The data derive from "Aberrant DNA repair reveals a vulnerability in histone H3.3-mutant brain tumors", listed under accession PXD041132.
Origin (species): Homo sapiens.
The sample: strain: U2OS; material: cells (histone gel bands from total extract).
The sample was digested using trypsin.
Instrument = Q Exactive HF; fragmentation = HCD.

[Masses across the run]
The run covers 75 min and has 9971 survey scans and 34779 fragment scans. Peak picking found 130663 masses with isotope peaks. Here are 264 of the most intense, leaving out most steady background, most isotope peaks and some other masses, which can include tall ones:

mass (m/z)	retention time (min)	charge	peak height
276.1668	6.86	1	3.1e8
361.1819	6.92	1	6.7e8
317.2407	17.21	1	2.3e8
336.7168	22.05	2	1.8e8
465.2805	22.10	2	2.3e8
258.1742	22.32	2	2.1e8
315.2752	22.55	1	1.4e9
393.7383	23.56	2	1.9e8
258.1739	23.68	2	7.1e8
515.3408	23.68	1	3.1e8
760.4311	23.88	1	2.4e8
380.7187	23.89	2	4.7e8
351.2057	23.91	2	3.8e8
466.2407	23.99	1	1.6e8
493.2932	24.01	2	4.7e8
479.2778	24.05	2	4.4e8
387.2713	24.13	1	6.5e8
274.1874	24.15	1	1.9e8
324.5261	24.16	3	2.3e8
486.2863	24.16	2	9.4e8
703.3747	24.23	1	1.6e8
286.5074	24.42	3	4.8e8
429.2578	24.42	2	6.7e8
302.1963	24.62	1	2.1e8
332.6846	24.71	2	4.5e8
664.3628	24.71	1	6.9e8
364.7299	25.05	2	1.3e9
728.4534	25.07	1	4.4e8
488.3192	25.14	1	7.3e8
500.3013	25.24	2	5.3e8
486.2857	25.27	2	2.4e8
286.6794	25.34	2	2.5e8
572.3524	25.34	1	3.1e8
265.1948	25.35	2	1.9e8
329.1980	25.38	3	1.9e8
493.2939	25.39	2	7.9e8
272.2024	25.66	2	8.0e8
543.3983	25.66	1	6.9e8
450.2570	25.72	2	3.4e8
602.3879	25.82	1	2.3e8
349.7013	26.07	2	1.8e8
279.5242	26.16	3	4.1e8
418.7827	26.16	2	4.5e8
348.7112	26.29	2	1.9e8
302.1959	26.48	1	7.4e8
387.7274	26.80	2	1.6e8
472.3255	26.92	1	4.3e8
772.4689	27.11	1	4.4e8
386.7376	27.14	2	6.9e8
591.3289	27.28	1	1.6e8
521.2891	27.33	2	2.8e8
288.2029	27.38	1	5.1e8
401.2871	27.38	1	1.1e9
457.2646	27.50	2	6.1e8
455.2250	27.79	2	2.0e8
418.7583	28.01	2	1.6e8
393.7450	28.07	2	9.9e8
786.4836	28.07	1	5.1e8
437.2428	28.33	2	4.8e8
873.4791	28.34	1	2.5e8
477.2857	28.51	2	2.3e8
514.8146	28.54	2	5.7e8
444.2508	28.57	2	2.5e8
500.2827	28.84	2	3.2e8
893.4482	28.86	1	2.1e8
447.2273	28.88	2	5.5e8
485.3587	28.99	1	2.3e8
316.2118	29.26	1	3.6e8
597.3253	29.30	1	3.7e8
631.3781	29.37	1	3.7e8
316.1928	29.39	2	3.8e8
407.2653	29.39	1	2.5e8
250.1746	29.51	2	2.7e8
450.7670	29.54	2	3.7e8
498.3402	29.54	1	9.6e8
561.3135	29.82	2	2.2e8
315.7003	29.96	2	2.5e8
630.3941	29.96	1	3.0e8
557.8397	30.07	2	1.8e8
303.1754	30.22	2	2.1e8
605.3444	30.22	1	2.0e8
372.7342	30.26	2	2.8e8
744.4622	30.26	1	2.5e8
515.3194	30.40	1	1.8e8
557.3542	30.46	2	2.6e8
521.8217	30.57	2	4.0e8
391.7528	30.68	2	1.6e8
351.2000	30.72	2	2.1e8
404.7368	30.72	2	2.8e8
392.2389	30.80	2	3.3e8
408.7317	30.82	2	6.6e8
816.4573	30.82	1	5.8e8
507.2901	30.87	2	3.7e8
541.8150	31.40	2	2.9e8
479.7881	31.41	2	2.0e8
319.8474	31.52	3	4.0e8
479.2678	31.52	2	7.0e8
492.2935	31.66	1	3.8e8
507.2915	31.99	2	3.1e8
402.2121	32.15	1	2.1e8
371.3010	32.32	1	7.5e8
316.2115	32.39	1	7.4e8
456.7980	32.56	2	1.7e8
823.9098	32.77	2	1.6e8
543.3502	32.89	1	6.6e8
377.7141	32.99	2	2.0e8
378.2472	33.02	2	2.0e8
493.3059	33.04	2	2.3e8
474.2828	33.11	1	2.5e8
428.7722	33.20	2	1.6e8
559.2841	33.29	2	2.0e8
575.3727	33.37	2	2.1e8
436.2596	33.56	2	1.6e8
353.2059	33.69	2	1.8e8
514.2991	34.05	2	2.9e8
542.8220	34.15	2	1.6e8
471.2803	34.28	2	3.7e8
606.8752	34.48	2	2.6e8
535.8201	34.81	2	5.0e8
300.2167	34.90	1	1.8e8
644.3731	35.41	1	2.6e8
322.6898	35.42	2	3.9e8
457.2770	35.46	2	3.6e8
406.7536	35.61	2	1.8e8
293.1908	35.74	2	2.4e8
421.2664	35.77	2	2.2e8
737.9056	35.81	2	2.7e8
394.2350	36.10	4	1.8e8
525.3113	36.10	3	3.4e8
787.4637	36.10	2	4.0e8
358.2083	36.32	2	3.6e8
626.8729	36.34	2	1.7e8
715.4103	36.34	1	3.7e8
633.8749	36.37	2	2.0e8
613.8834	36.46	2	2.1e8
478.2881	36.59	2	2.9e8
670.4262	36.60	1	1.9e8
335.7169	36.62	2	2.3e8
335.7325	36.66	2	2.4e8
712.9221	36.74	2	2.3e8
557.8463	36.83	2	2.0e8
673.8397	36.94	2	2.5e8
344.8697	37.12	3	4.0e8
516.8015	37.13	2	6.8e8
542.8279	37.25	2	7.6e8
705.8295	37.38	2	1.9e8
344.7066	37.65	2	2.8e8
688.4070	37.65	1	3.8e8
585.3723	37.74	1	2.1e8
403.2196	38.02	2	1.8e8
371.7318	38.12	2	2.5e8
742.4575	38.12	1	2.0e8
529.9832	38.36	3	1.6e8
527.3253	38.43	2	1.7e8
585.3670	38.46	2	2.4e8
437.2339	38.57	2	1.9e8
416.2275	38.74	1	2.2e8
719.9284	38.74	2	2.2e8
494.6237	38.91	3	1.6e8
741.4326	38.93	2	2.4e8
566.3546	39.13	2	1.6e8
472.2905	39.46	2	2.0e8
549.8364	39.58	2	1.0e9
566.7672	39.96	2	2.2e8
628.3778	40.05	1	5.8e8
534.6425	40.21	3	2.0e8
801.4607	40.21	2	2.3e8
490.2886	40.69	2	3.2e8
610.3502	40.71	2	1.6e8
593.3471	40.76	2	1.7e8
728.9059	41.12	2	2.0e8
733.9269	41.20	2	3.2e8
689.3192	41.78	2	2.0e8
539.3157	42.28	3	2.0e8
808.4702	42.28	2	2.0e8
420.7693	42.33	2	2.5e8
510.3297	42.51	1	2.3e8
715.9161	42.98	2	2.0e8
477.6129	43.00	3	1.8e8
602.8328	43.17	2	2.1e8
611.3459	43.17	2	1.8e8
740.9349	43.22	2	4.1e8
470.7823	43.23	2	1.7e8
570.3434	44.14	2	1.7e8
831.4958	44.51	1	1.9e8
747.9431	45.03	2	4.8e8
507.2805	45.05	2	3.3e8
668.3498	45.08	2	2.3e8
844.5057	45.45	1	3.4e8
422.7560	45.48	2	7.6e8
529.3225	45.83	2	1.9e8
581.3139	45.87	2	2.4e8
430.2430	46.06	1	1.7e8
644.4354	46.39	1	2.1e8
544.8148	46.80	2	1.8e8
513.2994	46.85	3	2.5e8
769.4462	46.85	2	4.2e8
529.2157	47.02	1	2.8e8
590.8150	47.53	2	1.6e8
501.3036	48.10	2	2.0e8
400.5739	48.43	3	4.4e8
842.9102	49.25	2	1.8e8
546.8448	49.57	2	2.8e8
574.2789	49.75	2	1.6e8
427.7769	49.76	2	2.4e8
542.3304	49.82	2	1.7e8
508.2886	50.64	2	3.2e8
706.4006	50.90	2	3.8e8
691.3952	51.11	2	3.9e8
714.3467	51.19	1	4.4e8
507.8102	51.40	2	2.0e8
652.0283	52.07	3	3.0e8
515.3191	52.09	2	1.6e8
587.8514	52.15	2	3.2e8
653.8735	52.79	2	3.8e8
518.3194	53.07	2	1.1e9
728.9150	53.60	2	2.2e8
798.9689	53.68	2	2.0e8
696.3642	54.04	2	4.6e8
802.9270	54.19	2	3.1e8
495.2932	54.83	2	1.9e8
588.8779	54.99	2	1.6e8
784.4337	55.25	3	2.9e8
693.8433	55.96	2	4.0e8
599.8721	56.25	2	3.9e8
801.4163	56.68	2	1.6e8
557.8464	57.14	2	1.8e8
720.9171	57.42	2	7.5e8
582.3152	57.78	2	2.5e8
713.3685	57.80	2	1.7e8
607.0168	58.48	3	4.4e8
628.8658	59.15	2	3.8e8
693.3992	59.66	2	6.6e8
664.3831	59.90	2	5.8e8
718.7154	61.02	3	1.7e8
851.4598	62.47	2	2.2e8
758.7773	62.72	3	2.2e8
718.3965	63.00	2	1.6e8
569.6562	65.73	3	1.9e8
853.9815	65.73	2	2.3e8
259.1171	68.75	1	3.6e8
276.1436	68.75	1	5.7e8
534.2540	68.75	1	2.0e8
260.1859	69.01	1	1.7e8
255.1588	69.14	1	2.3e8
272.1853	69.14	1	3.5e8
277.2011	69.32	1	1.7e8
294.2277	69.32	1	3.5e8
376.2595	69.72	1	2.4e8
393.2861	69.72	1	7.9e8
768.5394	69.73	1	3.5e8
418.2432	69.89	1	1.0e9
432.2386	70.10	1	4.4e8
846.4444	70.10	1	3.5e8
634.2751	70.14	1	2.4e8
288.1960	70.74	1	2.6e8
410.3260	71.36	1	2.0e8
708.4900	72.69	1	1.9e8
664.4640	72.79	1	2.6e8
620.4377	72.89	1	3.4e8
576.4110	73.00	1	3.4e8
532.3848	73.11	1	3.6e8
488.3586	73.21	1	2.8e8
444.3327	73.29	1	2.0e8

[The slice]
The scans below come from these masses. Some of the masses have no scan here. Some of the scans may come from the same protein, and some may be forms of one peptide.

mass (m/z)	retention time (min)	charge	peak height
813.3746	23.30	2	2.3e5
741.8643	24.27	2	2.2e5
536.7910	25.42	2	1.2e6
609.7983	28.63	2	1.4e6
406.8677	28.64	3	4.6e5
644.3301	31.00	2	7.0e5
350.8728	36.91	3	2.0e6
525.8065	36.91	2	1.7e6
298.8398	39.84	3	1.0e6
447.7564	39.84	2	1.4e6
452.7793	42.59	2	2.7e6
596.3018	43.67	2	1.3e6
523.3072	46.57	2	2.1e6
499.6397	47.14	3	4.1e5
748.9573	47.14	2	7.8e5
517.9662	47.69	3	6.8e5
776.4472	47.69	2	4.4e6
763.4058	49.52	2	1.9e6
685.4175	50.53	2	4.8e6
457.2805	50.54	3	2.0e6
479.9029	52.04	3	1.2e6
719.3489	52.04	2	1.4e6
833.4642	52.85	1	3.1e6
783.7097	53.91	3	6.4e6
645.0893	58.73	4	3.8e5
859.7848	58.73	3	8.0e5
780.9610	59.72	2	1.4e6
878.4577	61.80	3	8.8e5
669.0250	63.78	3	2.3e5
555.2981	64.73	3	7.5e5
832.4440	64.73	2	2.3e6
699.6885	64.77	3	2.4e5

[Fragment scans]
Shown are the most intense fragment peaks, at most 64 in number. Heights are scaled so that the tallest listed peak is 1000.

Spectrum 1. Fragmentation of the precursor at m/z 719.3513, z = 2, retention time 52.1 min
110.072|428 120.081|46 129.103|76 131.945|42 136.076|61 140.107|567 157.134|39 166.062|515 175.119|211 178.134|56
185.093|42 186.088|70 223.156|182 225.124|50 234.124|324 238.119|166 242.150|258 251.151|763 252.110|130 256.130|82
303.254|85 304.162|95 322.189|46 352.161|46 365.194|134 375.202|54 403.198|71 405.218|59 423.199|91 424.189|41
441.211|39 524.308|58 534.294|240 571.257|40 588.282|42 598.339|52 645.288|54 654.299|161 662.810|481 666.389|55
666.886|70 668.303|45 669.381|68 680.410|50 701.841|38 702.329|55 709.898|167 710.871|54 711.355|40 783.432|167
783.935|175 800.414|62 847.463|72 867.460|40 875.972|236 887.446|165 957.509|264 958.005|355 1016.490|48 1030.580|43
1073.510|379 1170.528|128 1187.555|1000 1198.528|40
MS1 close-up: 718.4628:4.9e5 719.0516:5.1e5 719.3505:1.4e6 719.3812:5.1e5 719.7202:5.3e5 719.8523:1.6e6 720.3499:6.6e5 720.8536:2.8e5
Rank 1: IHNGESMAYLFR - firm, 99%
Protein: Phosphoribosyl pyrophosphate synthase-associated protein 1 (PRPSAP1, Q14558)
Peak identities:
* 1187.555 = y10+
* 251.151 = b2+
* 662.810 = y11++
* 110.072 = imm. H
* 1073.510 = y9+
* 175.119 = y1+
* 223.156 = a2+
* 887.446 = y7+
* 654.299 = y11-NH3++
* 365.194 = b3+
* 252.110 = internal HN
* 1170.528 = y10-NH3+
* 800.414 = y6+
* 136.076 = imm. Y
* 598.339 = y4+
* 1016.490 = y8+
* 120.081 = imm. F
* 322.189 = y2+

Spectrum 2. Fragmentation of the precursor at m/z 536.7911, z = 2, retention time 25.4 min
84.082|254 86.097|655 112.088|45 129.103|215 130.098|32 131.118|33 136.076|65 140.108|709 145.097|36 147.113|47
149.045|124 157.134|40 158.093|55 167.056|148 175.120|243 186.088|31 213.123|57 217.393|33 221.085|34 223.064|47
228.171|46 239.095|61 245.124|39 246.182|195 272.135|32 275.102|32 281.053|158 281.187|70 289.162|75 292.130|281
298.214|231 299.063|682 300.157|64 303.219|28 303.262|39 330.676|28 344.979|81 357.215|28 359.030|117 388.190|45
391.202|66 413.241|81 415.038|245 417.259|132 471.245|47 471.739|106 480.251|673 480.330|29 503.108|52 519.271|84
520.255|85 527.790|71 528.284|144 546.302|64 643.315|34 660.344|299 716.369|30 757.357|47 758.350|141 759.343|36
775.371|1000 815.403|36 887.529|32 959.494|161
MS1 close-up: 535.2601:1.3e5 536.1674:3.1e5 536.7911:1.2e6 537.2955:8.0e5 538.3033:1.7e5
Rank 1: LK(+56.03)DNEKNR - good, 90%
Protein: Spliceosome RNA helicase DDX39B (DDX39B, Q13838)
Peak identities:
* 775.371 = y6+
* 480.251 = y7++
* 86.097 = imm. L/I
* 660.344 = y5+
* 84.082 = imm. K-NH3
* 175.120 = y1+
* 298.214 = b2+
* 959.494 = y7+
* 528.284 = precursor-NH3++
* 758.350 = y6-NH3+
* 417.259 = y3+
* 471.739 = y7-NH3++
* 413.241 = b3+
* 289.162 = y2+
* 527.790 = precursor-H2O++
* 281.187 = b2-NH3+
* 300.157 = internal K(+56.03)D
* 546.302 = y4+
* 158.093 = y1-NH3+
* 757.357 = y6-H2O+
* 471.245 = y7-H2O++
* 388.190 = y6++
* 112.088 = imm. R-NH3
* 643.315 = y5-NH3+
* 272.135 = y2-NH3+
* 330.676 = y5++

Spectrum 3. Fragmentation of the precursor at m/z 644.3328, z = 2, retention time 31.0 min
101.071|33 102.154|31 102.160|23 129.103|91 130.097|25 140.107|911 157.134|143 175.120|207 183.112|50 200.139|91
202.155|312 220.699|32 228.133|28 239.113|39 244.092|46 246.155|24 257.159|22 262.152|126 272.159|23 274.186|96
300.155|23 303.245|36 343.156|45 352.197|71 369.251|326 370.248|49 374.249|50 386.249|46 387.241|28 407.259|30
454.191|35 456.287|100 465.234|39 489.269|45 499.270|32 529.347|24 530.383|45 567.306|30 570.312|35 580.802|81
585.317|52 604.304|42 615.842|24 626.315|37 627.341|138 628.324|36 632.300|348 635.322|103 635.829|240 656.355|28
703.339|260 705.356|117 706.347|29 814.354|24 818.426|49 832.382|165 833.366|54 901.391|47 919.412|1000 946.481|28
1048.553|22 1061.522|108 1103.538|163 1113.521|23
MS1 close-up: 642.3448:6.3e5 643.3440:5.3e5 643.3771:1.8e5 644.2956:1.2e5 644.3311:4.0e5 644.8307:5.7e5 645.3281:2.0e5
Rank 1: K(+56.03)K(+56.03)SEAPSGESR - good, 90%
Protein: Eukaryotic translation initiation factor 3 subunit C-like protein (EIF3CL, B5ME19) (or a close relative)
Peak identities:
* 919.412 = y9+
* 632.300 = y6+
* 369.251 = b2+
* 703.339 = y7+
* 175.120 = y1+
* 832.382 = y8+
* 1103.538 = y10+
* 157.134 = a1+
* 262.152 = y2+
* 635.322 = precursor-H2O++
* 456.287 = b3+
* 656.355 = b5+
* 272.159 = internal K(+56.03)S

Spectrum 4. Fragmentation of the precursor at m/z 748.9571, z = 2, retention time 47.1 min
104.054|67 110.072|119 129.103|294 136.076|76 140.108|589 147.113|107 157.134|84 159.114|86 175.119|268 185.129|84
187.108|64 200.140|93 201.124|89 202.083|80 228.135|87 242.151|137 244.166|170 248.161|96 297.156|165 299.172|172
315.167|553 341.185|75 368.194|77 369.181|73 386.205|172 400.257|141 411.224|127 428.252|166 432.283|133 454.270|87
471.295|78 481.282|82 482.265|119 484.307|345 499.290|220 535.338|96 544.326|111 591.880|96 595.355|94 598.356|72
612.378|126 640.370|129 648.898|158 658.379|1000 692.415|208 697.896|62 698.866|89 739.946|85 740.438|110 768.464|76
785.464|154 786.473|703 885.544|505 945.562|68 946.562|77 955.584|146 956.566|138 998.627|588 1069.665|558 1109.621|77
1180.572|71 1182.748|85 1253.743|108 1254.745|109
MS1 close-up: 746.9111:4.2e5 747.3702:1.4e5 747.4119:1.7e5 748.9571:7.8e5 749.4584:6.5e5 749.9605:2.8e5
Rank 1: LSNLALVKPEK(+56.03)TK - good, 90%
Protein: Programmed cell death protein 5 (PDCD5, O14737)
Peak identities:
* 658.379 = y5+
* 786.473 = y6+
* 998.627 = y8+
* 1069.665 = y9+
* 315.167 = b3+
* 885.544 = y7+
* 129.103 = y1-H2O+
* 499.290 = b5+
* 692.415 = y12++
* 386.205 = internal SNLA
* 299.172 = internal NLA
* 428.252 = b4+
* 297.156 = b3-H2O+
* 648.898 = y11++
* 400.257 = a4+
* 432.283 = y3+
* 640.370 = y5-H2O+
* 411.224 = b4-NH3+
* 612.378 = b6+
* 482.265 = b5-NH3+
* 740.438 = precursor-NH3++
* 147.113 = y1+
* 535.338 = y9++
* 248.161 = y2+
* 591.880 = y10++
* 200.140 = internal NL-CO
* 201.124 = b2+
* 454.270 = internal VKPE
* 228.135 = internal NL
* 1182.748 = y10+
* 739.946 = precursor-H2O++
* 157.134 = internal LA-CO
* 185.129 = internal LA
* 481.282 = b5-H2O+
* 202.083 = internal SN
* 471.295 = a5+
* 768.464 = y6-H2O+

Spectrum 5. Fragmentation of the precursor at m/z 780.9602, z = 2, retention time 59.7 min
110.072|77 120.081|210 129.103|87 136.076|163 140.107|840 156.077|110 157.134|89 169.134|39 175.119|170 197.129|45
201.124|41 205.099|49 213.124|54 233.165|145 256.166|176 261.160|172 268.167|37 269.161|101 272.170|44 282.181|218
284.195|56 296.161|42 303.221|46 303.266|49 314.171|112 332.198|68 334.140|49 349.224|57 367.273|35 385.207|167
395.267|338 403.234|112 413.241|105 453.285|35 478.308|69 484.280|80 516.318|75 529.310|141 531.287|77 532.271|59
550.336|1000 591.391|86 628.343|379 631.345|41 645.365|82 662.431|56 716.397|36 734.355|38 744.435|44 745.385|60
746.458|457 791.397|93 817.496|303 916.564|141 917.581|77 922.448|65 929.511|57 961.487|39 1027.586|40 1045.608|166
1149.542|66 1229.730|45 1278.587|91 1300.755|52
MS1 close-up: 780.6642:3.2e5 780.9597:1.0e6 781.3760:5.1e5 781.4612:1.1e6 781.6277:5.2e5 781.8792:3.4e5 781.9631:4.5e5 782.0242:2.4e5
Rank 1: LFAK(+56.03)EVAPVPK(+56.03)IH - good, 90%
Protein: Nicotinate-nucleotide pyrophosphorylase [carboxylating] (QPRT, Q15274)
Peak identities:
* 550.336 = y4+
* 746.458 = y6+
* 628.343 = b5-NH3+
* 395.267 = internal PK(+56.03)I
* 817.496 = y7+
* 282.181 = internal PK(+56.03)
* 120.081 = imm. F
* 256.166 = internal AK(+56.03)
* 261.160 = b2+
* 385.207 = internal AK(+56.03)E
* 1045.608 = y9+
* 233.165 = a2+
* 916.564 = y8+
* 314.171 = internal K(+56.03)E
* 403.234 = internal FAK(+56.03)
* 156.077 = y1+
* 413.241 = internal K(+56.03)EV
* 269.161 = y2+
* 591.391 = internal PVPK(+56.03)I
* 645.365 = b5+
* 484.280 = internal AK(+56.03)EV
* 110.072 = imm. H
* 516.318 = b4+
* 332.198 = b3+
* 1300.755 = y11+
* 197.129 = internal PV
* 1229.730 = y10+
* 744.435 = b6+
* 296.161 = internal K(+56.03)E-H2O
* 1027.586 = y9-H2O+
* 169.134 = internal PV-CO
* 268.167 = internal VAP
* 453.285 = y3+

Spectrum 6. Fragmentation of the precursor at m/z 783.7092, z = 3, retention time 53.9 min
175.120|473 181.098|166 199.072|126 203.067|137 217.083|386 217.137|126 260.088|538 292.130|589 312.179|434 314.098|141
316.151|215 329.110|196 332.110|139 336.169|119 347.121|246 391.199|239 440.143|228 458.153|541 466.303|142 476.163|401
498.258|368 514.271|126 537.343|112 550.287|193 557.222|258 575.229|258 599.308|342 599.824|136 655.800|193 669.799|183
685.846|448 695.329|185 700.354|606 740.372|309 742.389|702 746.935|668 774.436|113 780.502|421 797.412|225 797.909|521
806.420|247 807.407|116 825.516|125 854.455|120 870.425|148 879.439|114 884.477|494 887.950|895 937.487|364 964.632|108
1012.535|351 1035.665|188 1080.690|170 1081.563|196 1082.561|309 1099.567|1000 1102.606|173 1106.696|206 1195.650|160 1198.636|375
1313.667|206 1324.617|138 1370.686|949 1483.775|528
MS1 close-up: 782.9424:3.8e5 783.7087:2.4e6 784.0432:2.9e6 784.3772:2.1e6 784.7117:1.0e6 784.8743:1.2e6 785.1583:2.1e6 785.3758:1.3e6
Rank 1: SGDSEVYQLGDVSQK(+56.03)TTWHR - good, 90%
Protein: Single-stranded DNA-binding protein, mitochondrial (SSBP1, Q04837)
Peak identities:
* 1099.567 = y8+
* 1370.686 = y11+
* 887.950 = y14++
* 742.389 = y12++
* 700.354 = y5+
* 292.130 = internal YQ
* 458.153 = b5-H2O+
* 260.088 = b3+
* 1483.775 = y12+
* 797.909 = y13-NH3++
* 884.477 = y6+
* 175.120 = y1+
* 685.846 = y11++
* 312.179 = y2+
* 476.163 = b5+
* 217.083 = internal SE
* 1198.636 = y9+
* 498.258 = y3+
* 937.487 = y15++
* 1012.535 = y7+
* 599.308 = y4+
* 557.222 = b6-H2O+
* 575.229 = b6+
* 806.420 = y13++
* 347.121 = b4+
* 391.199 = internal VYQ
* 797.412 = y13-H2O++
* 316.151 = internal SEV
* 1313.667 = y10+
* 329.110 = b4-H2O+
* 1081.563 = y8-H2O+
* 550.287 = y8++
* 314.098 = internal DSE-H2O
* 332.110 = internal DSE
* 203.067 = internal DS
* 599.824 = y9++
* 199.072 = internal SE-H2O
* 879.439 = y14-NH3++

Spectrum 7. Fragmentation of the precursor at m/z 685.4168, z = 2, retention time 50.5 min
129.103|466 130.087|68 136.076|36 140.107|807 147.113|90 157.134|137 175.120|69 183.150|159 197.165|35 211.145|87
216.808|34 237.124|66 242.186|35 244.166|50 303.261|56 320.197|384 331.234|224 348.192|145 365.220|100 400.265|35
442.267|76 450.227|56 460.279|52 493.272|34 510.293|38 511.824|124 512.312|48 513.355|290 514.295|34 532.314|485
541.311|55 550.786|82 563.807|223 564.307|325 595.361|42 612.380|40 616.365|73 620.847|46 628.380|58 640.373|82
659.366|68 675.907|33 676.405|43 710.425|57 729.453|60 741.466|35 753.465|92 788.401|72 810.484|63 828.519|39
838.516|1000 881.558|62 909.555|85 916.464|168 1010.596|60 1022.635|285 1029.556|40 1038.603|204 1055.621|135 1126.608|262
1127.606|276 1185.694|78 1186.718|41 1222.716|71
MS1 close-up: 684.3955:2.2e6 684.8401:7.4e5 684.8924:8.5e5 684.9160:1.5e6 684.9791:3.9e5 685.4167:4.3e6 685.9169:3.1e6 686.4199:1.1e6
Rank 1: GRDIVVLGVEK(+56.03)K with an M+1 precursor - good, 90%
Protein: Proteasome subunit alpha type-7 (PSMA7, O14818)
Peak identities:
* 129.103 = y1-H2O+
* 331.234 = y2+
* 1038.603 = b10+
* 753.465 = b7+
* 147.113 = y1+
* 909.555 = b9+
* 640.373 = b6+
* 442.267 = y3-H2O+
* 616.365 = y5+
* 1222.716 = b11+
* 130.087 = y1-NH3+
* 810.484 = b8+
* 881.558 = a9+
* 729.453 = y6+
* 1010.596 = a10+
* 541.311 = b5+
* 460.279 = y3+
* 676.405 = precursor-NH3++
* 612.380 = a6+
* 828.519 = y7+
* 675.907 = precursor-H2O++

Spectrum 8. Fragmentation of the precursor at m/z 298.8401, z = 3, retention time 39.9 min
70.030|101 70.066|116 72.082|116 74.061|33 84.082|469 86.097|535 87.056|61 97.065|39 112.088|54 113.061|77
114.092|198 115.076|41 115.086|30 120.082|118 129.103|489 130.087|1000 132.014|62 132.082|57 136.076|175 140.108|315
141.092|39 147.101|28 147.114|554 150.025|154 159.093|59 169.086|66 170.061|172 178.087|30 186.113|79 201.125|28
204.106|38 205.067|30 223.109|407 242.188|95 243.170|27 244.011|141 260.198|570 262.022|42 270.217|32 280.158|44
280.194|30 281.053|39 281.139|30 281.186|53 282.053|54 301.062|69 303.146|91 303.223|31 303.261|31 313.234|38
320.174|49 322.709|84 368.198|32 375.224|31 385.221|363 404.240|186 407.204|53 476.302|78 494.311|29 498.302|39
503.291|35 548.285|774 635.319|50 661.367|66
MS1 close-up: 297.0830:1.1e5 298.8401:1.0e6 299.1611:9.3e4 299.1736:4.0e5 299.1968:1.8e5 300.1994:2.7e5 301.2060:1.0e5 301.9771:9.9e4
Rank 1: SYRLDIK - firm, 99%
Protein: Histone acetyltransferase type B catalytic subunit (HAT1, O14929)
Peak identities:
* 130.087 = y1-NH3+
* 548.285 = internal YRLD
* 260.198 = y2+
* 147.114 = y1+
* 86.097 = imm. L/I
* 129.103 = y1-H2O+
* 84.082 = imm. K-NH3
* 223.109 = a2+
* 385.221 = internal RLD
* 404.240 = y6++
* 136.076 = imm. Y
* 242.188 = y2-H2O+
* 322.709 = y5++
* 112.088 = imm. R-NH3
* 407.204 = b3+
* 635.319 = b5+
* 320.174 = internal YR
* 498.302 = internal RLDI
* 204.106 = b3++
* 74.061 = y1++
* 375.224 = y3+
* 243.170 = y2-NH3+

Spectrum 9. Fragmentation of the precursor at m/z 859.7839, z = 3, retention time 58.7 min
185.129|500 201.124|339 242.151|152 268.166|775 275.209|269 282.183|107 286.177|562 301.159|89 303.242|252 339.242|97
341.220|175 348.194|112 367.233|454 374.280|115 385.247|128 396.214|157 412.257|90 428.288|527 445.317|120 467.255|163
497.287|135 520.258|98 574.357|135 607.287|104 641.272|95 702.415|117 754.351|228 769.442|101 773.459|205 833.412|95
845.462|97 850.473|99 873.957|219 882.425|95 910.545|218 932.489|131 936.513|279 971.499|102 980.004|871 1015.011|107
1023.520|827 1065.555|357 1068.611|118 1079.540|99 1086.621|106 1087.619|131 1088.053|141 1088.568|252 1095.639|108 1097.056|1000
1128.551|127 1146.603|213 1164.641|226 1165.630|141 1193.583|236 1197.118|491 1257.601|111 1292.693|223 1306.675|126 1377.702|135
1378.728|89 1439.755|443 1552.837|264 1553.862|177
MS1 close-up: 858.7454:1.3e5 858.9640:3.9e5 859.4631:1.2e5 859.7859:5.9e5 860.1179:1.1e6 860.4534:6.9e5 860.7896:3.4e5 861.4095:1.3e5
Rank 1: AITVFSPDGHLFQVEYAQEAVKK - firm, 99%
Protein: Proteasome subunit alpha type-7 (PSMA7, O14818) (or a close relative)
Peak identities:
* 1097.056 = y19++
* 980.004 = y17++
* 1023.520 = y18++
* 268.166 = b3-H2O+
* 286.177 = b3+
* 428.288 = y4-NH3+
* 185.129 = b2+
* 1197.118 = y21++
* 367.233 = b4-H2O+
* 1439.755 = y12+
* 1065.555 = y9+
* 201.124 = internal TV
* 936.513 = y8+
* 275.209 = y2+
* 1552.837 = y13+
* 1164.641 = y10+
* 1292.693 = y11+
* 873.957 = y15++
* 1146.603 = y20++
* 773.459 = y7+
* 1088.053 = y19-H2O++
* 574.357 = y5+
* 385.247 = b4+
* 445.317 = y4+
* 702.415 = y6+
* 374.280 = y3+
* 348.194 = internal TVF
* 1015.011 = y18-NH3++
* 971.499 = y17-NH3++
* 845.462 = y14++

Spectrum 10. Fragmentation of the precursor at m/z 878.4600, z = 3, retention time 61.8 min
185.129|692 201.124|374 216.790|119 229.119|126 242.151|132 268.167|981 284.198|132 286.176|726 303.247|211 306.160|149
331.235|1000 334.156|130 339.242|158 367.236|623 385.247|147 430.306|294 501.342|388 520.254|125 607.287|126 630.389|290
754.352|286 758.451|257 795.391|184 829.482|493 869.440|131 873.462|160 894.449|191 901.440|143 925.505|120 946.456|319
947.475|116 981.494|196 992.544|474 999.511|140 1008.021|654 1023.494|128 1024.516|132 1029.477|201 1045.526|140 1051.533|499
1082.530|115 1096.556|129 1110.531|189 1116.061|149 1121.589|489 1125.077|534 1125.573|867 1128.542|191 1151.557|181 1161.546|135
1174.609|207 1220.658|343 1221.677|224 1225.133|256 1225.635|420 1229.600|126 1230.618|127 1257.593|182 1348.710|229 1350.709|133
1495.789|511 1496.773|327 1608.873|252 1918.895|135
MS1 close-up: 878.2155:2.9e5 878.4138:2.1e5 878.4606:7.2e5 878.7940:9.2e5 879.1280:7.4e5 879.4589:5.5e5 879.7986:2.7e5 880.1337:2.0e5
Relative to scan 9, this peptide measures about 56.03 Da heavier. Recurring here: scan 9's b2+, b3+ and b4+. Moved by the same mass: that scan's y2+ to 331.235, y3+ to 430.306, y4+ to 501.342, y5+ to 630.389, y6+ to 758.451.
Rank 1: AITVFSPDGHLFQVEYAQEAVK(+56.03)K - good, 90%
Protein: Proteasome subunit alpha type-7 (PSMA7, O14818) (or a close relative)
Peak identities:
* 331.235 = y2+
* 268.167 = b3-H2O+
* 1125.573 = y19++ 13C
* 286.176 = b3+
* 185.129 = b2+
* 1008.021 = y17++
* 367.236 = b4-H2O+
* 1125.077 = y19++
* 1495.789 = y12+
* 1051.533 = y18++
* 829.482 = y7+
* 1121.589 = y9+
* 992.544 = y8+
* 1225.635 = y21++ 13C
* 501.342 = y4+
* 201.124 = internal TV
* 1220.658 = y10+
* 430.306 = y3+
* 630.389 = y5+
* 758.451 = y6+
* 1225.133 = y21++
* 1608.873 = y13+
* 1348.710 = y11+
* 1174.609 = y20++
* 894.449 = b16-NH3++
* 873.462 = y14++
* 1116.061 = y19-H2O++
* 385.247 = b4+
* 999.511 = y17-NH3++
* 284.198 = internal VK(+56.03)
* 229.119 = internal VE
* 520.254 = internal PDGHL

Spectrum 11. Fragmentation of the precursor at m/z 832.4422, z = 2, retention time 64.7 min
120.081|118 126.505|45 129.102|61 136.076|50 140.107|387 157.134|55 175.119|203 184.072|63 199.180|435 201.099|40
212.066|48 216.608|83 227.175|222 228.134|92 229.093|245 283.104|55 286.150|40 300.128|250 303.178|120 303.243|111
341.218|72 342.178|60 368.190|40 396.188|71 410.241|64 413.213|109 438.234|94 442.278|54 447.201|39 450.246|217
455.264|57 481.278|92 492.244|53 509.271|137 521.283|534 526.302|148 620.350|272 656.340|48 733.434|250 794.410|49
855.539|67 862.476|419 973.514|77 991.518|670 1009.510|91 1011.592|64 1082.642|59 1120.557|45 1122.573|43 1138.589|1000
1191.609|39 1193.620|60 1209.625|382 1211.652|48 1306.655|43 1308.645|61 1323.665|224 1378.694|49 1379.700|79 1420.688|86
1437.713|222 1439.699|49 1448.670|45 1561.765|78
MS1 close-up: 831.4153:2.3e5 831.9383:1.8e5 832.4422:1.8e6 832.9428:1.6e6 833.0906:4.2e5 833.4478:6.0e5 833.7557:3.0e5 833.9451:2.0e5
Rank 1: LLNNAFEELVAFQR - firm, 99%
Protein: DNA replication licensing factor MCM3 (MCM3, P25205)
Peak identities:
* 1138.589 = y9+
* 991.518 = y8+
* 521.283 = y4+
* 199.180 = a2+
* 862.476 = y7+
* 1209.625 = y10+
* 620.350 = y5+
* 733.434 = y6+
* 300.128 = internal NNA
* 229.093 = internal NN
* 1323.665 = y11+
* 227.175 = b2+
* 1437.713 = y12+
* 450.246 = y3+
* 175.119 = y1+
* 526.302 = b5+
* 509.271 = b5-NH3+
* 303.178 = y2+
* 120.081 = imm. F
* 413.213 = internal LNNA
* 438.234 = b4-NH3+
* 228.134 = internal LN
* 1420.688 = y12-NH3+
* 973.514 = y8-H2O+
* 341.218 = b3+
* 342.178 = internal LNN
* 455.264 = b4+
* 656.340 = b6-NH3+
* 286.150 = y2-NH3+
* 201.099 = internal NN-CO
* 447.201 = internal NNAF
* 1191.609 = y10-H2O+

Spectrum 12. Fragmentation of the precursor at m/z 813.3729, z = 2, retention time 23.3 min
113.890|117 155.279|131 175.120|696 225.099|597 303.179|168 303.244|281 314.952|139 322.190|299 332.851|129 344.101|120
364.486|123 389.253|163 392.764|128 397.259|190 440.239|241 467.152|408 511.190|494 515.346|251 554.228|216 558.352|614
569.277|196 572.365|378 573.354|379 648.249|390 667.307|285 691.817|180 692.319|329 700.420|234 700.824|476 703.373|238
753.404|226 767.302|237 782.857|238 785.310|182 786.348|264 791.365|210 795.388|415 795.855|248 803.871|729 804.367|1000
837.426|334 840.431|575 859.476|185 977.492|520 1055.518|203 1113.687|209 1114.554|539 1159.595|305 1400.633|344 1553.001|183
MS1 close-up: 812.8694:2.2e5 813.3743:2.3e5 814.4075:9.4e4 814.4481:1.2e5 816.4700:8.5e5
Rank 1: SHGNDHHSK(+56.03)EHQR with an M+1 precursor - good, 90%
Protein: AF4/FMR2 family member 4 (AFF4, Q9UHB7)
Peak identities:
* 804.367 = precursor-NH3++
* 803.871 = precursor-H2O++
* 175.120 = y1+
* 225.099 = b2+
* 840.431 = y6+
* 1114.554 = y8+
* 977.492 = y7+
* 511.190 = b5+
* 700.824 = y11++
* 648.249 = b6+
* 1400.633 = y11+
* 692.319 = y11-NH3++
* 440.239 = y3+
* 767.302 = b7-H2O+
* 753.404 = y5+
* 569.277 = y4+
* 785.310 = b7+
* 691.817 = y11-H2O++
* 303.179 = y2+

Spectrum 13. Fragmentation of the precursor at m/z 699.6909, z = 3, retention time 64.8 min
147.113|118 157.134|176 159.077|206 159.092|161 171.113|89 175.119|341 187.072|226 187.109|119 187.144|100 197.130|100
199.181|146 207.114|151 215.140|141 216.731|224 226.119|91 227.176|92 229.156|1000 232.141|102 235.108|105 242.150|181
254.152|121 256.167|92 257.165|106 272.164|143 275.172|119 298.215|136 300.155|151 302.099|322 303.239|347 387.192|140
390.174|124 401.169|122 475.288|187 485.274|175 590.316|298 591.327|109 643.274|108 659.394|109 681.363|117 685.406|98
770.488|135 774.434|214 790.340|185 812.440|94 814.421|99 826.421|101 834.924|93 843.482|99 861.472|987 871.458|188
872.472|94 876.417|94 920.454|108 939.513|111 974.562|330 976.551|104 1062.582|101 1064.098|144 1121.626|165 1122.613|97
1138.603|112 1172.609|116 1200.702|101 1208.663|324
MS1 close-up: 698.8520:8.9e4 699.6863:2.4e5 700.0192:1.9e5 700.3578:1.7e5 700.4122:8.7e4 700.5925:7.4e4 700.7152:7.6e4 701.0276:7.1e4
Rank 1: DADVQNFVSFISK(+56.03)DSIQK - good, 90%
Protein: Enoyl-CoA delta isomerase 1, mitochondrial (ECI1, P42126)
Peak identities:
* 861.472 = y7+
* 974.562 = y8+
* 1208.663 = y10+
* 302.099 = b3+
* 590.316 = y5+
* 187.072 = b2+
* 774.434 = y6+
* 159.077 = a2+
* 475.288 = y4+
* 790.340 = b7+
* 1121.626 = y9+
* 387.192 = internal SK(+56.03)D
* 401.169 = b4+
* 275.172 = y2+
* 147.113 = y1+
* 643.274 = b6+

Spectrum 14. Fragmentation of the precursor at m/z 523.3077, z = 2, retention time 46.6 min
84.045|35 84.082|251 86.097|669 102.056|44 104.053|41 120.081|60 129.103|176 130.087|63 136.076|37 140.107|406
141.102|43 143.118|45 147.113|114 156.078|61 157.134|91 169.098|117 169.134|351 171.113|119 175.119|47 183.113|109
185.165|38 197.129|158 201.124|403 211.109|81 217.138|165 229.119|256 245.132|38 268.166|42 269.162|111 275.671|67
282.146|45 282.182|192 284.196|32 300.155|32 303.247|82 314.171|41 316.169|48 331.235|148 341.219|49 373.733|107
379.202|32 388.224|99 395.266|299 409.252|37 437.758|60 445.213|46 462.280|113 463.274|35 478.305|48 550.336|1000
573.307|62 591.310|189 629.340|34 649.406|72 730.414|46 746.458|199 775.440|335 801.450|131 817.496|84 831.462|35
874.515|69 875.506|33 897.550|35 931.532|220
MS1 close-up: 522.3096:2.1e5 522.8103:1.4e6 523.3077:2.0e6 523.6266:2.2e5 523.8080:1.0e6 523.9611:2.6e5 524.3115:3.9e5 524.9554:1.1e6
Against scan 5, the neutral mass is about 515.31 Da lighter. Shared peaks include scan 5's y1+, y2+, y4+, y6+ and y7+.
Rank 1: EVAPVPK(+56.03)IH - good, 90%
Protein: Nicotinate-nucleotide pyrophosphorylase [carboxylating] (QPRT, Q15274)
Peak identities:
* 550.336 = y4+
* 86.097 = imm. L/I
* 201.124 = a2+
* 395.266 = internal PK(+56.03)I
* 229.119 = b2+
* 746.458 = y6+
* 269.162 = y2+
* 373.733 = y6++
* 817.496 = y7+
* 211.109 = b2-H2O+
* 649.406 = y5+
* 275.671 = y4++
* 156.078 = y1+
* 478.305 = internal PVPK(+56.03)
* 282.146 = b3-H2O+
* 102.056 = a1+
* 268.166 = internal VAP
* 409.252 = y7++
* 84.045 = imm. E-H2O
* 379.202 = b4-H2O+
* 300.155 = b3+

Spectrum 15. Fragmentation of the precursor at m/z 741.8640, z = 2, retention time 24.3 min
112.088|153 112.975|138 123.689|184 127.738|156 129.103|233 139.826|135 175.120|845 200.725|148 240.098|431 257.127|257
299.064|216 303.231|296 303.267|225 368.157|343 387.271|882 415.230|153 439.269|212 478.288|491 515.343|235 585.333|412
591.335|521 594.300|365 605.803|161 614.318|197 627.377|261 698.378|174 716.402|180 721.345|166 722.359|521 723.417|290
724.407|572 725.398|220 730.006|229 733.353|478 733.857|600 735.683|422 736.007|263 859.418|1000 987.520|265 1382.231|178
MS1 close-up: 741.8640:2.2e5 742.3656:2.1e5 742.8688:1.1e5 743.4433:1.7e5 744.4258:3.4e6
Rank 1: (-17.03)-QQQQKHQYQQR - firm, 99%
Protein: Eukaryotic translation initiation factor 3 subunit H (EIF3H, O15372)
Peak identities:
* 859.418 = y6+
* 175.120 = y1+
* 733.857 = precursor-NH3++ 13C
* 722.359 = y5+
* 733.353 = precursor-NH3++
* 240.098 = b2+
* 594.300 = y4+
* 368.157 = b3+
* 987.520 = y7+
* 112.088 = imm. R-NH3

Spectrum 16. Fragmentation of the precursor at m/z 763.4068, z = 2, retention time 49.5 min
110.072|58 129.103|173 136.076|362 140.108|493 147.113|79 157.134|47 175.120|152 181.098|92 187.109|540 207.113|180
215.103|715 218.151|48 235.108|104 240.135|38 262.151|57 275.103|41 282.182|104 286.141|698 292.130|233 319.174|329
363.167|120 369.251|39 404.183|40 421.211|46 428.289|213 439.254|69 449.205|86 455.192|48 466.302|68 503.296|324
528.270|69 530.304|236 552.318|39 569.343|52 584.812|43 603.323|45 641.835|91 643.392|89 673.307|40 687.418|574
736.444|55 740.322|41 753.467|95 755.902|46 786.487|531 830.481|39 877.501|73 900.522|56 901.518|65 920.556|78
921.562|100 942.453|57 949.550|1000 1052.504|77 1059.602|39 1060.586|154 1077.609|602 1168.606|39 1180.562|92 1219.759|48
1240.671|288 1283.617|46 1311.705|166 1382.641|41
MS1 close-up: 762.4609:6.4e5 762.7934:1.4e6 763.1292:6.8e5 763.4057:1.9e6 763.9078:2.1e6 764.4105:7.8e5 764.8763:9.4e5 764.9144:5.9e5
Rank 1: DVAYQYVK(+56.03)K(+56.03)GSR - good, 90%
Protein: Single-stranded DNA-binding protein, mitochondrial (SSBP1, Q04837)
Peak identities:
* 949.550 = y7+
* 215.103 = b2+
* 286.141 = b3+
* 1077.609 = y8+
* 687.418 = y5+
* 187.109 = a2+
* 786.487 = y6+
* 136.076 = imm. Y
* 319.174 = y3+
* 503.296 = y4+
* 1240.671 = y9+
* 530.304 = y8-H2O++
* 292.130 = internal YQ
* 207.113 = internal AY-CO
* 1311.705 = y10+
* 1060.586 = y8-NH3+
* 175.120 = y1+
* 363.167 = internal AYQ
* 235.108 = internal AY
* 449.205 = b4+
* 262.151 = y2+
* 455.192 = internal YQY
* 421.211 = a4+
* 740.322 = b6+
* 369.251 = internal K(+56.03)K(+56.03)
* 1059.602 = y8-H2O+

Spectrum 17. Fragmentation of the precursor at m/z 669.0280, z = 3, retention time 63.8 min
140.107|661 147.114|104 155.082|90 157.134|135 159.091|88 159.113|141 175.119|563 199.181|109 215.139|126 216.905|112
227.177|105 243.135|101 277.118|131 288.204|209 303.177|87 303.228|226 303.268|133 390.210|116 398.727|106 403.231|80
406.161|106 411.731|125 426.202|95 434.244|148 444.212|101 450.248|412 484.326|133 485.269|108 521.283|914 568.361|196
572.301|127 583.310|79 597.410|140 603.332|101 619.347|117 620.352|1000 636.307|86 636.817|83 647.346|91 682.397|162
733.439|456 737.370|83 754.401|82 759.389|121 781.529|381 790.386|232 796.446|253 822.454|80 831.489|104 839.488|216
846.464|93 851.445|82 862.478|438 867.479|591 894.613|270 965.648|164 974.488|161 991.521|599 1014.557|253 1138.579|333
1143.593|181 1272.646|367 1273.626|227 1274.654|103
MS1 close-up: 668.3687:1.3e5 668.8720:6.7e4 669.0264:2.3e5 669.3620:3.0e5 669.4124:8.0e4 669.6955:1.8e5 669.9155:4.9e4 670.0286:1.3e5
Relative to scan 11, the neutral mass is about 341.19 Da heavier. The peaks in common include that scan's y2+, y3+, y4+, y5+, y6+, y7+, y8+ and y9+. Shifted by that mass: that scan's b2+ to 568.361 (b5+ here), b3+ to 682.397 (b6+ here), b4+ to 796.446 (b7+ here), b5+ to 867.479 (b8+ here).
Rank 1: ANRLLNNAFEELVAFQR - firm, 99%
Protein: DNA replication licensing factor MCM3 (MCM3, P25205)
Peak identities:
* 620.352 = y5+
* 521.283 = y4+
* 991.521 = y8+
* 867.479 = b8+
* 175.119 = y1+
* 733.439 = y6+
* 862.478 = y7+
* 450.248 = y3+
* 1272.646 = b11+
* 1138.579 = y9+
* 796.446 = b7+
* 1014.557 = b9+
* 839.488 = a8+
* 568.361 = b5+
* 1143.593 = b10+
* 682.397 = b6+
* 974.488 = y8-NH3+
* 434.244 = b8++
* 277.118 = internal FE
* 572.301 = b10++
* 215.139 = internal EL-CO
* 390.210 = b7-NH3++
* 199.181 = internal LL-CO
* 406.161 = internal FEE
* 398.727 = b7++
* 227.177 = internal LL
* 603.332 = y5-NH3+
* 243.135 = internal EL
* 303.177 = y2+
* 636.817 = b11++

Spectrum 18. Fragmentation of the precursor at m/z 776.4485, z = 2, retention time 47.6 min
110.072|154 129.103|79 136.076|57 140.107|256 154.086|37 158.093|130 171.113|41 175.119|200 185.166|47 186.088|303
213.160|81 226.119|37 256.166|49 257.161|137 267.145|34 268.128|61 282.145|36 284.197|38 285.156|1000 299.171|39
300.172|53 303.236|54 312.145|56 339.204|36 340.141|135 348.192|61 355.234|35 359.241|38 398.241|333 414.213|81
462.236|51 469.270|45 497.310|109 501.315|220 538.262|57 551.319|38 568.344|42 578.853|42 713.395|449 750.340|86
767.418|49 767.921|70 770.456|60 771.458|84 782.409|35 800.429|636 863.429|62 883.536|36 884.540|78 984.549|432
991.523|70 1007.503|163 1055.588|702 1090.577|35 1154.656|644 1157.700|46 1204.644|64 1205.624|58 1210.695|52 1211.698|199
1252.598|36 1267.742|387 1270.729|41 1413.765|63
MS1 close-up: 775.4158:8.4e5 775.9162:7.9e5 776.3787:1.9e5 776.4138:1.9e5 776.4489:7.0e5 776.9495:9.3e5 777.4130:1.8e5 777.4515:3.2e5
Rank 1: NAVIVAK(+56.03)SPDAAK(+56.03)R - good, 90%
Protein: Phosphoribosyl pyrophosphate synthase-associated protein 1 (PRPSAP1, Q14558)
Peak identities:
* 285.156 = b3+
* 1055.588 = y9+
* 1154.656 = y10+
* 800.429 = y7+
* 713.395 = y6+
* 984.549 = y8+
* 1267.742 = y11+
* 398.241 = b4+
* 186.088 = b2+
* 501.315 = y4+
* 175.119 = y1+
* 257.161 = a3+
* 158.093 = a2+
* 497.310 = b5+
* 213.160 = internal VI
* 268.128 = b3-NH3+
* 256.166 = internal AK(+56.03)
* 185.166 = internal VI-CO
* 568.344 = b6+
* 171.113 = internal AV
* 284.197 = internal AVI
* 359.241 = y2+
* 551.319 = b6-NH3+
* 355.234 = internal VAK(+56.03)
* 267.145 = b3-H2O+

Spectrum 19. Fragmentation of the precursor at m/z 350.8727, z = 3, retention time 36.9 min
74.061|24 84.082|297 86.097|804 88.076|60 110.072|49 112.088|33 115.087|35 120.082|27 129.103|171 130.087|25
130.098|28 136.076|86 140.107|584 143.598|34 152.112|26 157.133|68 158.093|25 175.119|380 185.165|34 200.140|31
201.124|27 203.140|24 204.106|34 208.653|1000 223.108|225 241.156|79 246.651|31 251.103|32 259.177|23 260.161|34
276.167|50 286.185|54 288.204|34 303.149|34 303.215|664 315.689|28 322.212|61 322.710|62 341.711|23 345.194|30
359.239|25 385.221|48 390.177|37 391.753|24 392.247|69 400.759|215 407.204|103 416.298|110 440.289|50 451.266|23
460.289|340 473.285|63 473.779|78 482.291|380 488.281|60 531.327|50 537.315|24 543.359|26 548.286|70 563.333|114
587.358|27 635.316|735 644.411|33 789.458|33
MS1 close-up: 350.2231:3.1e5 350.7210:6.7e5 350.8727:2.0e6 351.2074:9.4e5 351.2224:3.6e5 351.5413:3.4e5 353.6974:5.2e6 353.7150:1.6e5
Compared with scan 8, this peptide measures about 156.10 Da heavier. Shared peaks include scan 8's b3+, b3++ and b5+. Moved by the same mass, divided by the ion's charge: scan 8's y1+ to 303.215 (y2+ here), y1++ to 152.112 (y2++ here), y2+ to 416.298 (y3+ here), y3+ to 531.327 (y4+ here), y5++ to 400.759 (y6++ here).
Rank 1: SYRLDIKR - firm, 99%
Protein: Histone acetyltransferase type B catalytic subunit (HAT1, O14929)
Peak identities:
* 208.653 = y3++
* 86.097 = imm. L/I
* 635.316 = b5+
* 303.215 = y2+
* 175.119 = y1+
* 482.291 = y7++
* 84.082 = imm. K-NH3
* 223.108 = a2+
* 400.759 = y6++
* 416.298 = y3+
* 407.204 = b3+
* 136.076 = imm. Y
* 473.779 = y7-NH3++
* 548.286 = internal YRLD
* 392.247 = y6-NH3++
* 473.285 = y7-H2O++
* 322.710 = y5++
* 286.185 = y2-NH3+
* 531.327 = y4+
* 385.221 = internal RLD
* 390.177 = b3-NH3+
* 204.106 = b3++
* 143.598 = y2-NH3++
* 644.411 = y5+
* 112.088 = imm. R-NH3
* 251.103 = b2+
* 200.140 = y3-NH3++
* 345.194 = precursor-NH3+++
* 152.112 = y2++
* 158.093 = y1-NH3+
* 391.753 = y6-H2O++

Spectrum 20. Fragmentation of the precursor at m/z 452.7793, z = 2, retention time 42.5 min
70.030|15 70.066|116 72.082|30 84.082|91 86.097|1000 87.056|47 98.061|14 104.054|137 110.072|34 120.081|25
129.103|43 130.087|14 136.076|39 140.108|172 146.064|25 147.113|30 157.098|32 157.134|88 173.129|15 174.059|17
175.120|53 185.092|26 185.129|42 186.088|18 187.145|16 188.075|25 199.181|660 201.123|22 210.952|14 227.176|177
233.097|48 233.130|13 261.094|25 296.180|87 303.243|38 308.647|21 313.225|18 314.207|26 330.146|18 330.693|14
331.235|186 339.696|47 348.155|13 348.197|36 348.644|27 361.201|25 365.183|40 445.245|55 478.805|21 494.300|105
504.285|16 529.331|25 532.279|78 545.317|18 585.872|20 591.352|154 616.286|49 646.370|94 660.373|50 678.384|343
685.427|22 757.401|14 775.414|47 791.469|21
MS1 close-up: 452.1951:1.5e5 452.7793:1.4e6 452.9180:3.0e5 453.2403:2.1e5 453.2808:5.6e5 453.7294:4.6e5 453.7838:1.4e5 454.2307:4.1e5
Rank 1: LISPYK(+56.03)K - good, 90%
Protein: Histone acetyltransferase type B catalytic subunit (HAT1, O14929)
Peak identities:
* 86.097 = imm. L/I
* 199.181 = a2+
* 678.384 = y5+
* 331.235 = y2+
* 227.176 = b2+
* 591.352 = y4+
* 70.066 = imm. P
* 494.300 = y3+
* 84.082 = imm. K-NH3
* 296.180 = y4++
* 532.279 = internal SPYK(+56.03)
* 445.245 = internal PYK(+56.03)
* 660.373 = y5-H2O+
* 339.696 = y5++
* 129.103 = y1-H2O+
* 136.076 = imm. Y
* 157.098 = internal SP-CO
* 147.113 = y1+
* 185.092 = internal SP
* 314.207 = b3+
* 201.123 = internal IS
* 791.469 = y6+
* 313.225 = y2-H2O+
* 330.146 = internal SPY-H2O
* 173.129 = internal IS-CO
* 330.693 = y5-H2O++
* 130.087 = y1-NH3+
* 348.155 = internal SPY

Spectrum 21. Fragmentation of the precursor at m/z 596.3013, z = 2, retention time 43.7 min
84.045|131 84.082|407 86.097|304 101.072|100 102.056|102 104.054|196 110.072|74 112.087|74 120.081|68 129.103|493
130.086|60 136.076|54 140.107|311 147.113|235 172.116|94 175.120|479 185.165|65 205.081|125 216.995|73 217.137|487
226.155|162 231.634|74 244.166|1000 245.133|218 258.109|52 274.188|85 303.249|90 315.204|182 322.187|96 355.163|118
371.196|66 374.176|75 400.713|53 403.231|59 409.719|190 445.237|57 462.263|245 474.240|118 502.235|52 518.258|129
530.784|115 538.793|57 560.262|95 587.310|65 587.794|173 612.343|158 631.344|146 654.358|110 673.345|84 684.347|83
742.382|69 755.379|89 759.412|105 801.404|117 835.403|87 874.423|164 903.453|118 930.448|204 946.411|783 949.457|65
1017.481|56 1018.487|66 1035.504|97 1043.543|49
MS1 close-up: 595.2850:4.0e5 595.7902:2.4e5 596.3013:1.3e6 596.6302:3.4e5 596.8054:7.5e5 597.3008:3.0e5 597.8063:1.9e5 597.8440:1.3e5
Rank 1: MLEQLDMRR - firm, 99%
Protein: Spliceosome RNA helicase DDX39B (DDX39B, Q13838) (or a close relative)
Peak identities:
* 217.137 = a2+
* 175.120 = y1+
* 86.097 = imm. L/I
* 462.263 = y3+
* 245.133 = b2+
* 930.448 = y7-NH3+
* 104.054 = imm. M
* 409.719 = y6++
* 587.794 = precursor-NH3++
* 84.045 = imm. E-H2O
* 474.240 = y7++
* 801.404 = y6-NH3+
* 530.784 = y8++
* 102.056 = imm. E
* 101.072 = imm. Q
* 560.262 = y4-NH3+
* 673.345 = y5-NH3+
* 374.176 = b3+
* 112.087 = imm. R-NH3
* 371.196 = internal LEQ
* 1018.487 = b8+ 13C
* 445.237 = y3-NH3+
* 1017.481 = b8+
* 400.713 = y6-H2O++
* 502.235 = b4+
* 1043.543 = y8-NH3+

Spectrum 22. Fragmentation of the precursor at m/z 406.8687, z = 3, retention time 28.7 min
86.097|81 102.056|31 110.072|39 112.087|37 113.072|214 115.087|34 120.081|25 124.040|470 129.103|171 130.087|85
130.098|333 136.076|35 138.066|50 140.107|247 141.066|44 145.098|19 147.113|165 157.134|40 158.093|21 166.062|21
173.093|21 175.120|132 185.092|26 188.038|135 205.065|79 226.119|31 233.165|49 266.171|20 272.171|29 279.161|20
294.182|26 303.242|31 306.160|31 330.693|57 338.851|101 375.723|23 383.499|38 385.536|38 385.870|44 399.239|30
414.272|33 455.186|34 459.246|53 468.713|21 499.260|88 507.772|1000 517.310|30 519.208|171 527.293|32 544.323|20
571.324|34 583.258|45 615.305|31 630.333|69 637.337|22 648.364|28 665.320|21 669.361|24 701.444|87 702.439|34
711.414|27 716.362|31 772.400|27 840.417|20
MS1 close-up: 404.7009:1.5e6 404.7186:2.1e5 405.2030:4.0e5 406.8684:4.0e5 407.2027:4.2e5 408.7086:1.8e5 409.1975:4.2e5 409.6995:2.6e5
Rank 1: GM(+15.99)PQEERLSR - firm, 98%
Protein: Spliceosome RNA helicase DDX39B (DDX39B, Q13838)
Peak identities:
* 507.772 = y8++
* 175.120 = y1+
* 338.851 = y8+++
* 499.260 = y8-NH3++
* 86.097 = imm. L/I
* 205.065 = b2+
* 330.693 = y5++
* 459.246 = y7++
* 385.870 = precursor-CH4SO+++ 13C
* 141.066 = b2-CH4SO+
* 385.536 = precursor-CH4SO+++
* 112.087 = imm. R-NH3
* 102.056 = imm. E
* 399.239 = internal ERL
* 772.400 = y6-NH3+
* 158.093 = y1-NH3+
* 266.171 = y4++

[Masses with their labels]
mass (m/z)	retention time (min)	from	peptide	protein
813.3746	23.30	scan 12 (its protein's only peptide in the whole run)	SHGNDHHSK(+56.03)EHQR with an M+1 precursor	AFF4 (rests on one peptide)
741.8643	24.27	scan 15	(-17.03)-QQQQKHQYQQR	EIF3H
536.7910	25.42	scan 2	LK(+56.03)DNEKNR	DDX39B
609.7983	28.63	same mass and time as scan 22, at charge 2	GM(+15.99)PQEERLSR	DDX39B
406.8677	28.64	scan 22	GM(+15.99)PQEERLSR	DDX39B
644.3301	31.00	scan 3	K(+56.03)K(+56.03)SEAPSGESR	EIF3CL (or a close relative)
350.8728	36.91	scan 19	SYRLDIKR	HAT1
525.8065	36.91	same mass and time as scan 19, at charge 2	SYRLDIKR	HAT1
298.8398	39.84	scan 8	SYRLDIK	HAT1
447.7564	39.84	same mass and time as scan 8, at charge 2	SYRLDIK	HAT1
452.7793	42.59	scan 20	LISPYK(+56.03)K	HAT1
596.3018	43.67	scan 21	MLEQLDMRR	DDX39B (or a close relative)
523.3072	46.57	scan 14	EVAPVPK(+56.03)IH	QPRT
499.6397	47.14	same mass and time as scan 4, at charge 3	LSNLALVKPEK(+56.03)TK	PDCD5
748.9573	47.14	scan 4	LSNLALVKPEK(+56.03)TK	PDCD5
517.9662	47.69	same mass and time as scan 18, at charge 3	NAVIVAK(+56.03)SPDAAK(+56.03)R	PRPSAP1
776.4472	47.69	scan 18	NAVIVAK(+56.03)SPDAAK(+56.03)R	PRPSAP1
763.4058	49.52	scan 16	DVAYQYVK(+56.03)K(+56.03)GSR	SSBP1
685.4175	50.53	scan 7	GRDIVVLGVEK(+56.03)K with an M+1 precursor	PSMA7
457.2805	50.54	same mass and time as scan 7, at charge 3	GRDIVVLGVEK(+56.03)K with an M+1 precursor	PSMA7
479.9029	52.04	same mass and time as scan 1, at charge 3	IHNGESMAYLFR	PRPSAP1
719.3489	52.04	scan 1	IHNGESMAYLFR	PRPSAP1
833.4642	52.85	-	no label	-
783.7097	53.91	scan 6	SGDSEVYQLGDVSQK(+56.03)TTWHR	SSBP1
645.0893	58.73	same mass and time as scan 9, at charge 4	AITVFSPDGHLFQVEYAQEAVKK	PSMA7 (or a close relative)
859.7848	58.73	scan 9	AITVFSPDGHLFQVEYAQEAVKK	PSMA7 (or a close relative)
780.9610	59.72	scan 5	LFAK(+56.03)EVAPVPK(+56.03)IH	QPRT
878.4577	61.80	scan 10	AITVFSPDGHLFQVEYAQEAVK(+56.03)K	PSMA7 (or a close relative)
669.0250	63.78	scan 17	ANRLLNNAFEELVAFQR	MCM3
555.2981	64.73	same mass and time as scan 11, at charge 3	LLNNAFEELVAFQR	MCM3
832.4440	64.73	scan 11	LLNNAFEELVAFQR	MCM3
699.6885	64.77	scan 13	DADVQNFVSFISK(+56.03)DSIQK	ECI1

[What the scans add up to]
- Scans 1 and 18: 2 peptides of Phosphoribosyl pyrophosphate synthase-associated protein 1 (PRPSAP1, Q14558). These scans cover residues 170-183 and 339-350 of its 356 residues.
- Scans 2, 21 and 22: 3 peptides of Spliceosome RNA helicase DDX39B (DDX39B, Q13838). These scans cover residues 201-209, 269-276 and 320-329 of its 428 residues. 1 of the peptides could also come from a close relative.
- Scans 5 and 14: 2 peptides of Nicotinate-nucleotide pyrophosphorylase [carboxylating] (QPRT, Q15274). These scans cover residues 285-297 of its 297 residues.
- Scans 6 and 16: 2 peptides of Single-stranded DNA-binding protein, mitochondrial (SSBP1, Q04837). These scans cover residues 67-86 and 96-107 of its 148 residues.
- Scans 7, 9 and 10: 2 peptides of Proteasome subunit alpha type-7 (PSMA7, O14818). These scans cover residues 6-28 and 37-48 of its 248 residues. 1 of the peptides could also come from a close relative.
- Scans 8, 19 and 20: 3 peptides of Histone acetyltransferase type B catalytic subunit (HAT1, O14929). These scans cover residues 350-357 and 359-365 of its 419 residues.
- Scans 11 and 17: 2 peptides of DNA replication licensing factor MCM3 (MCM3, P25205). These scans cover residues 62-78 of its 808 residues.